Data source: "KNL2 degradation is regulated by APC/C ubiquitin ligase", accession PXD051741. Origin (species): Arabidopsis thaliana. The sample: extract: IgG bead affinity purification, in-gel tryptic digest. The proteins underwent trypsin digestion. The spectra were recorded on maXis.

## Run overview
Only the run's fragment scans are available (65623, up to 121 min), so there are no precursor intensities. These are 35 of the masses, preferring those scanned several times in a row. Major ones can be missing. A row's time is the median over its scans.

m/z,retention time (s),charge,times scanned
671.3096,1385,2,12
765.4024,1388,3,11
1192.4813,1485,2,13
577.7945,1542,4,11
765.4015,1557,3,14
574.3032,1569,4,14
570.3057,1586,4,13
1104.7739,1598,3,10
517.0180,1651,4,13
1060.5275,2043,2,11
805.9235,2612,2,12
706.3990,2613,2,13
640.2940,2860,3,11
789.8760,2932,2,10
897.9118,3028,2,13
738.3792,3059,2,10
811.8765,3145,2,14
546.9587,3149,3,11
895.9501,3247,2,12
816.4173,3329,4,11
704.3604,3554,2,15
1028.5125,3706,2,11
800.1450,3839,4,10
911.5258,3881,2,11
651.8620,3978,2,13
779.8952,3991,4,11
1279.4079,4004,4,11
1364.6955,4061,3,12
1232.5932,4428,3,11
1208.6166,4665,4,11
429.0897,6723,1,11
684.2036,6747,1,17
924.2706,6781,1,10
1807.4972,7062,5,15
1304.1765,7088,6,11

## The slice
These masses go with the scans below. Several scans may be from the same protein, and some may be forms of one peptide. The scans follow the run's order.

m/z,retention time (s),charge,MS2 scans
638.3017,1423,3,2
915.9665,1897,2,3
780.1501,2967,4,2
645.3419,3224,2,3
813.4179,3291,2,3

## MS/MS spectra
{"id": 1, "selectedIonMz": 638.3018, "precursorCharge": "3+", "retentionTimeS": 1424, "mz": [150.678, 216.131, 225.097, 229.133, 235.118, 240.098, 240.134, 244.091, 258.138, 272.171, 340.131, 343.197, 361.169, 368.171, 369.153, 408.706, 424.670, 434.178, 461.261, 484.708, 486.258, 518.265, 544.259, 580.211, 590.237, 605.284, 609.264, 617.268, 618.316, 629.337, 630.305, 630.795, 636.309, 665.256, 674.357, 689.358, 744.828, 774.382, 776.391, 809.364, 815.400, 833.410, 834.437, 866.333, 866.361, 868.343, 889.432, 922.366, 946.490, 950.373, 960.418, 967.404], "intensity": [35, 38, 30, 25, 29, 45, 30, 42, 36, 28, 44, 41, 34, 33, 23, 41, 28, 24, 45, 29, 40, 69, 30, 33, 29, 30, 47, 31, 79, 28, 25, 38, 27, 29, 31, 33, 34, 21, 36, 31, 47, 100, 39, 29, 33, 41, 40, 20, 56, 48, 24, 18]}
Identified fragments: y6 = 618.316 | y7 +A = 689.358 | y8 +S = 776.391 | y9 +G = 833.410 | y10 +I = 946.490 | b3 +SDH = 340.131 | b7 = 866.361 | b8 +T = 967.404 | y2-17 = 229.133 | y9-18 = 815.400 | y13-18(2+) = 636.309 | b7-18(2+) = 424.670 | b8-17 = 950.373 | internal QTI = 343.197
Best candidate: SDHHFNQTIGSASPSTAR (90%)
Protein: Desmoglein-1 (DSG1, Q02413, Homo sapiens), a common contaminant

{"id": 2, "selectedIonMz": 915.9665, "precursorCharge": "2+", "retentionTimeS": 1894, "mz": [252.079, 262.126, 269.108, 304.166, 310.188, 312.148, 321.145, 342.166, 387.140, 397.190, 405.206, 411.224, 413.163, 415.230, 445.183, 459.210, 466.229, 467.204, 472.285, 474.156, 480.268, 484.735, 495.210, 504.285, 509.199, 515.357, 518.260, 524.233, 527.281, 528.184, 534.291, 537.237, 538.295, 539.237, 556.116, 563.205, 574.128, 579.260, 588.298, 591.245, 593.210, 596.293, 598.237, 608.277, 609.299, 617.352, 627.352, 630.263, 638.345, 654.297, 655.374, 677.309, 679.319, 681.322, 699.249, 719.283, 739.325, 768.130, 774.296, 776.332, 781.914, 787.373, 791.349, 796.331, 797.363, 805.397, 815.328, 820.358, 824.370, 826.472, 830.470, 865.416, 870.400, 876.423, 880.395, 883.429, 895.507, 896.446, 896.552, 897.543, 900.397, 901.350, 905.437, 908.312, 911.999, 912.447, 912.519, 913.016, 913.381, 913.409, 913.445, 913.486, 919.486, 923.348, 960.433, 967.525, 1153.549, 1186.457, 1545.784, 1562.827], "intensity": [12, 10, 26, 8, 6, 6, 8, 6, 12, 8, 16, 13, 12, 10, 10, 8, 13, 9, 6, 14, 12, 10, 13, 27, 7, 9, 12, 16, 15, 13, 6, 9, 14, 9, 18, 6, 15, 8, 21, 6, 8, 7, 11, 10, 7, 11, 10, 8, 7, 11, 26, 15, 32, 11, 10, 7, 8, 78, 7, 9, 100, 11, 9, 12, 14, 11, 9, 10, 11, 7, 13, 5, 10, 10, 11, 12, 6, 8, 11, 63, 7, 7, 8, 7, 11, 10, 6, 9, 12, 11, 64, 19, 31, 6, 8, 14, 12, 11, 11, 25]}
Identified fragments: y2 +ER = 304.166 | y3 +T = 405.206 | y4 +V = 504.285 | y5 +I = 617.352 | y7 +NV = 830.470 | y8 +H = 967.525 | y14 = 1562.827 | y14(2+) = 781.914 | b2 +MH = 269.108 | b4 +PE = 495.210 | b5 +L = 608.277 | b6 +A = 679.319 | y14-17 = 1545.784 | b7-17 = 776.332 | a4 = 467.204 | internal PELA = 411.224
Best candidate: MHPELANAHNVIVTER (99%)
Protein: Desmoglein-1 (DSG1, Q02413, Homo sapiens), a common contaminant

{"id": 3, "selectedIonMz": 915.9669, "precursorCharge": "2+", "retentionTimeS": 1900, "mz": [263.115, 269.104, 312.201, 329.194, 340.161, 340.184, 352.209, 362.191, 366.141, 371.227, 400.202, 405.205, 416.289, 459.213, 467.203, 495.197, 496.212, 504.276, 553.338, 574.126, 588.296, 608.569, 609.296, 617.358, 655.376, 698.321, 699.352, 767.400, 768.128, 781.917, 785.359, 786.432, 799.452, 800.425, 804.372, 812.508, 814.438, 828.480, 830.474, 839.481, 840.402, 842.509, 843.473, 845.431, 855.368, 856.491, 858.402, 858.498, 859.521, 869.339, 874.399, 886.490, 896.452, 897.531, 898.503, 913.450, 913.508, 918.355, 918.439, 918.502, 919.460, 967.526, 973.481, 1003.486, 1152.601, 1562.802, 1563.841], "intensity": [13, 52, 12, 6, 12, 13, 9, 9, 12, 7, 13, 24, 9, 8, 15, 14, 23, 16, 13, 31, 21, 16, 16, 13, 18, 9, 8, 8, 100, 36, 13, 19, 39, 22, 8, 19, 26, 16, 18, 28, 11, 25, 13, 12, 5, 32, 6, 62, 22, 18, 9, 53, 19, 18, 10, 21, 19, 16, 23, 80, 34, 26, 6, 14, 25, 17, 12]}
Same precursor as scan 2 and at about the same time. Recurring here: that scan's b2, y3, y4, y5, y7, y8, y14 and y14(2+).
Identified fragments: y3 +TER = 405.205 | y4 +V = 504.276 | y5 +I = 617.358 | y7 +NV = 830.474 | y8 +H = 967.526 | y10 +NA = 1152.601 | y14 = 1562.802 | y14(2+) = 781.917 | b2 +MH = 269.104 | b4 +PE = 495.197 | a4 = 467.203
Best candidate: MHPELANAHNVIVTER (99%)
Protein: Desmoglein-1 (DSG1, Q02413, Homo sapiens), a common contaminant

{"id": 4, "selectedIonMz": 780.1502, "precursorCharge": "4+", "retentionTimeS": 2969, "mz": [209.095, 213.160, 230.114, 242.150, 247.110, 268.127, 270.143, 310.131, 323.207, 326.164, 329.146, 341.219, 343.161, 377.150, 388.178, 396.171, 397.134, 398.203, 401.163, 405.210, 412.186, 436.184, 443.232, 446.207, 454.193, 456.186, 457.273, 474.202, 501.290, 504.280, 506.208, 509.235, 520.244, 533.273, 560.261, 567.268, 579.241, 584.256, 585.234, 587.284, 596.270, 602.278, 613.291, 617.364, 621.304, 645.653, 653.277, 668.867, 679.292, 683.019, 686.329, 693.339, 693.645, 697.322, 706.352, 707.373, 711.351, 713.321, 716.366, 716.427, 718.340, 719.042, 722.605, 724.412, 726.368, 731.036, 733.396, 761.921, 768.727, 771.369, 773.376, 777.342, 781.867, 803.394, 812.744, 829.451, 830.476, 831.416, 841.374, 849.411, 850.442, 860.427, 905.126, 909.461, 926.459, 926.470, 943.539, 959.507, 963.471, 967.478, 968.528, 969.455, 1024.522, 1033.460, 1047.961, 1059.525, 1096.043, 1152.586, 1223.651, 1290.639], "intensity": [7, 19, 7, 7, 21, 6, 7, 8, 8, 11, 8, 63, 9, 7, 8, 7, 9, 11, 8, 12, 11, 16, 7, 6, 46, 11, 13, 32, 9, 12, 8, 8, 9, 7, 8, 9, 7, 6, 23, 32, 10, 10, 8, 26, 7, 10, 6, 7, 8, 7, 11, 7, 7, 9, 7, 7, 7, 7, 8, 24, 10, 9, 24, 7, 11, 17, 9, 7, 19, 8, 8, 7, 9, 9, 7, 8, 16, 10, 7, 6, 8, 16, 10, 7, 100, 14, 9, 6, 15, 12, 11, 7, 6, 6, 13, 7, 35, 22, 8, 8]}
Relative to scan 3, this peptide measures about 1286.65 Da heavier. Shared peaks include scan 3's y3, y4, y5 and y7.
Identified fragments: y3 +TER = 405.210 | y4 +V = 504.280 | y5 +I = 617.364 | y6 +V = 716.427 | y7 +N = 830.476 | y11 = 1223.651 | y12(2+) +L = 668.867 | y13(2+) +E = 733.396 | y15(2+) +HP = 850.442 | y17(2+) +SM(+15.99) = 967.478 | y18(3+) +L = 683.019 | y20(2+) +GS = 1096.043 | y20(3+) = 731.036 | y21(2+) +I = 1152.586 | y21(3+) = 768.727 | y23(3+) +GM = 831.416 | y24(3+) +S = 860.427 | y26(3+) +PT = 926.459 | b2 +VI = 213.160 | b3 +Q = 341.219 | b26(3+) = 905.126 | y3-17 = 388.178 | b3-18 = 323.207 | internal PTSG = 343.161 | internal TSGM = 377.150 | internal PTSGM = 474.202 | internal PTSGMI = 587.284
Best candidate: VIQPTSGMIGSLSM(+15.99)HPELANAHNVIVTER (99%)
Protein: Desmoglein-1 (DSG1, Q02413, Homo sapiens), a common contaminant

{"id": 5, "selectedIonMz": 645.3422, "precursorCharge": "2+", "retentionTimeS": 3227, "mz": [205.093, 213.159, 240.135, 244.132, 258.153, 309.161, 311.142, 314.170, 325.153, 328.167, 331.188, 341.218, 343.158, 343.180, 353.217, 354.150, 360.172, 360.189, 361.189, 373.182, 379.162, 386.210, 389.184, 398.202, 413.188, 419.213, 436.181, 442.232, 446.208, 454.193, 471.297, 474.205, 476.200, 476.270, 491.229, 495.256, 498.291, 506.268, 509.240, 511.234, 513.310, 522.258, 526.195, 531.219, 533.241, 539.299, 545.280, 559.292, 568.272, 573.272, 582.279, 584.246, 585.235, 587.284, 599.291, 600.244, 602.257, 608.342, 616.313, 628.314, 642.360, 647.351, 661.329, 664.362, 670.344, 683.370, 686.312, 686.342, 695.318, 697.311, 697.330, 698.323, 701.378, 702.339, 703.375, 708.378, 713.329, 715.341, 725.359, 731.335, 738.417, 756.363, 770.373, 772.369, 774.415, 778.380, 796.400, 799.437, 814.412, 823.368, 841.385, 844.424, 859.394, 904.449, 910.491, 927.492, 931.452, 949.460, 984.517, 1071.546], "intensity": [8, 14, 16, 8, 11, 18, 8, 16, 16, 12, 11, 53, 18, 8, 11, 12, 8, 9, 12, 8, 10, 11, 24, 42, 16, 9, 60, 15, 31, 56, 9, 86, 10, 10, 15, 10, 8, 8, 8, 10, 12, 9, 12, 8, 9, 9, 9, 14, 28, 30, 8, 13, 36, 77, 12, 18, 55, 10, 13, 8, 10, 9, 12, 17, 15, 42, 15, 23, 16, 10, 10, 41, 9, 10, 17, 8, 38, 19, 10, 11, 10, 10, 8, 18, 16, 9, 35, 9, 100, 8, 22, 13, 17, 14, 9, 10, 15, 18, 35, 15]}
Identified fragments: y5 = 476.270 | y10 = 949.460 | b2 +VI = 213.159 | b3 +Q = 341.218 | b7 = 683.370 | b8 +M = 814.412 | b9 +I = 927.492 | b10 +G = 984.517 | b11 +S = 1071.546 | y10-18 = 931.452 | b6-18 = 608.342 | b8-18 = 796.400
Best candidate: VIQPTSGMIGSLS (99%)
Protein: Desmoglein-1 (DSG1, Q02413, Homo sapiens), a common contaminant

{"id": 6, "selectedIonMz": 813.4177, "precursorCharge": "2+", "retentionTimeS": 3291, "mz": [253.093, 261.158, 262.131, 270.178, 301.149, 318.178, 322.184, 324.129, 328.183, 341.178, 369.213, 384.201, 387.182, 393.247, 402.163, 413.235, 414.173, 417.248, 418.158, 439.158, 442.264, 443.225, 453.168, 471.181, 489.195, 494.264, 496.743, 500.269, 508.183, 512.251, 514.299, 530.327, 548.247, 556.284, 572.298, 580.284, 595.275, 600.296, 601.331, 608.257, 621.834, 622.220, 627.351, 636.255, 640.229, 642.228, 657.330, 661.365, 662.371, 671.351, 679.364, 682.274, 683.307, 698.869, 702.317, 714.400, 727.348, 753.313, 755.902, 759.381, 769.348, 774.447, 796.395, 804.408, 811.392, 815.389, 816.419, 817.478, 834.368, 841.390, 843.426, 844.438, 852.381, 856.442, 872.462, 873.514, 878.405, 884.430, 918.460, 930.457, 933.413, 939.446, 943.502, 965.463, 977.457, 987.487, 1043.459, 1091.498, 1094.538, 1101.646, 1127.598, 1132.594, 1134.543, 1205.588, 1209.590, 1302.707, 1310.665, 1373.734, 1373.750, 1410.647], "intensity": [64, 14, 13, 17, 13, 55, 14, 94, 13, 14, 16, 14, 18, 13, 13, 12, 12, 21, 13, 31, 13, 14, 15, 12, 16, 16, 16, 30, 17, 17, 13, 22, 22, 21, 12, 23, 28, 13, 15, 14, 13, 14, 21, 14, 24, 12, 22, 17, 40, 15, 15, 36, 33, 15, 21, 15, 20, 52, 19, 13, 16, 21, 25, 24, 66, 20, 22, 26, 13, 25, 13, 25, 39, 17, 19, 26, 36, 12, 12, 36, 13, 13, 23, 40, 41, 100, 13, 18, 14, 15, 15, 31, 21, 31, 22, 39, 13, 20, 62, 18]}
Identified fragments: y2 +NK = 261.158 | y3 +G = 318.178 | y4 +V = 417.248 | y5 +L = 530.327 | y6 +M = 661.365 | y7 +I = 774.447 | y8 +V = 873.514 | y13 = 1373.750 | y14(2+) +H = 755.902 | b2 +DH = 253.093 | b7 = 753.313 | b8 +V = 852.381 | b9 +I = 965.463 | b11 +ML = 1209.590 | y3-17 = 301.149 | b8-18 = 834.368 | p-18(2+) = 804.408 | internal LVG = 270.178 | internal TDAN = 402.163
Best candidate: DHTDANVVIMLVGNK (99%)
Protein: Ras-related protein RABA1e (RABA1E, O49513)
Apparently also in the isolation window: GSSGEAFGSSVTFSFR (2+), giving y2 = 322.184 | b5 = 418.158 | b6 = 489.195 | y4 = 556.284 | b7 = 636.255 | y5 = 657.330 | y9 = 987.487 | y11 = 1205.588

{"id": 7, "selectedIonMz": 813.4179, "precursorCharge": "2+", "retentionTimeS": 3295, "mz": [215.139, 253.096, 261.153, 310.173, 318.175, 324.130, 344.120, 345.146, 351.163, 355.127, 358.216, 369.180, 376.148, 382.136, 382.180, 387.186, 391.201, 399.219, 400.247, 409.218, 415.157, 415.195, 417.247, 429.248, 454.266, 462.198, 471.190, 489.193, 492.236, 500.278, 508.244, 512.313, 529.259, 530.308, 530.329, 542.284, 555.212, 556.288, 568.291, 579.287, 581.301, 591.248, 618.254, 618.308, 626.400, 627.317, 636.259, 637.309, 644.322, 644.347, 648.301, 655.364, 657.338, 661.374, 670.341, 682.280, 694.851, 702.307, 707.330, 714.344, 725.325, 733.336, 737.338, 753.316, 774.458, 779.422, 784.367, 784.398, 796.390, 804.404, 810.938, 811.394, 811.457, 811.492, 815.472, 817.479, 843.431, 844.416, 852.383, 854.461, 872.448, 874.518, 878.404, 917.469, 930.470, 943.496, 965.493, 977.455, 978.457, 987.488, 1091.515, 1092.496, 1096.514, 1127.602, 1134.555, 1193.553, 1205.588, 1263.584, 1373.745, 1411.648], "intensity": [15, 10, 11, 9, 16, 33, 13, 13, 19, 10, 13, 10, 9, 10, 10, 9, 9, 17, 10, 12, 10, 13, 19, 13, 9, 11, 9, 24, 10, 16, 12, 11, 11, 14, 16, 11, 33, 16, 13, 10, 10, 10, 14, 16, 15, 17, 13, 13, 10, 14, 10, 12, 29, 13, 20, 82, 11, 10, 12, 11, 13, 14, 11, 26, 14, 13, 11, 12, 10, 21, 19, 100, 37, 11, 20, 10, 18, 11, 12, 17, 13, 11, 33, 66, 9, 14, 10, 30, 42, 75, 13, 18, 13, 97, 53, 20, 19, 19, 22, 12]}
The same precursor as scan 6 and at about the same time. The peaks in common include that scan's b8, y2, y3, y4, y5, y6, y7 and y13.
Identified fragments: y2 +NK = 261.153 | y3 +G = 318.175 | y4 +V = 417.247 | y5 +L = 530.329 | y6 +M = 661.374 | y7 +I = 774.458 | y13 = 1373.745 | b2 +DH = 253.096 | b7 = 753.316 | b8 +V = 852.383 | b10 +IM = 1096.514 | y6-17 = 644.347 | a7 = 725.325 | p-18(2+) = 804.404
Best candidate: DHTDANVVIMLVGNK (90%)
Protein: Ras-related protein RABA1e (RABA1E, O49513)
Apparently also in the isolation window: GSSGEAFGSSVTFSFR (2+), giving y3 = 409.218 | b6 = 489.193 | y4 = 556.288 | b7 = 636.259 | y5 = 657.338 | y7 = 843.431 | y8 = 930.470 | y9 = 987.488 | y10 = 1134.555 | y11 = 1205.588

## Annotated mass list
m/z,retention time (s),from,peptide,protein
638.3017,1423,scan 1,SDHHFNQTIGSASPSTAR,"DSG1 of Homo sapiens, a contaminant"
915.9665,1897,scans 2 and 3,MHPELANAHNVIVTER,"DSG1 of Homo sapiens, a contaminant"
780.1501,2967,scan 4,VIQPTSGMIGSLSM(+15.99)HPELANAHNVIVTER,"DSG1 of Homo sapiens, a contaminant"
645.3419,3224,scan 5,VIQPTSGMIGSLS,"DSG1 of Homo sapiens, a contaminant"
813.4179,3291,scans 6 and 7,DHTDANVVIMLVGNK,RABA1E

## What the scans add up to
- Scans 1, 2, 3, 4 and 5: 4 peptides of Desmoglein-1 (DSG1, Q02413, Homo sapiens), a common contaminant. These scans cover residues 926-954 and 1019-1036 of its 1049 residues.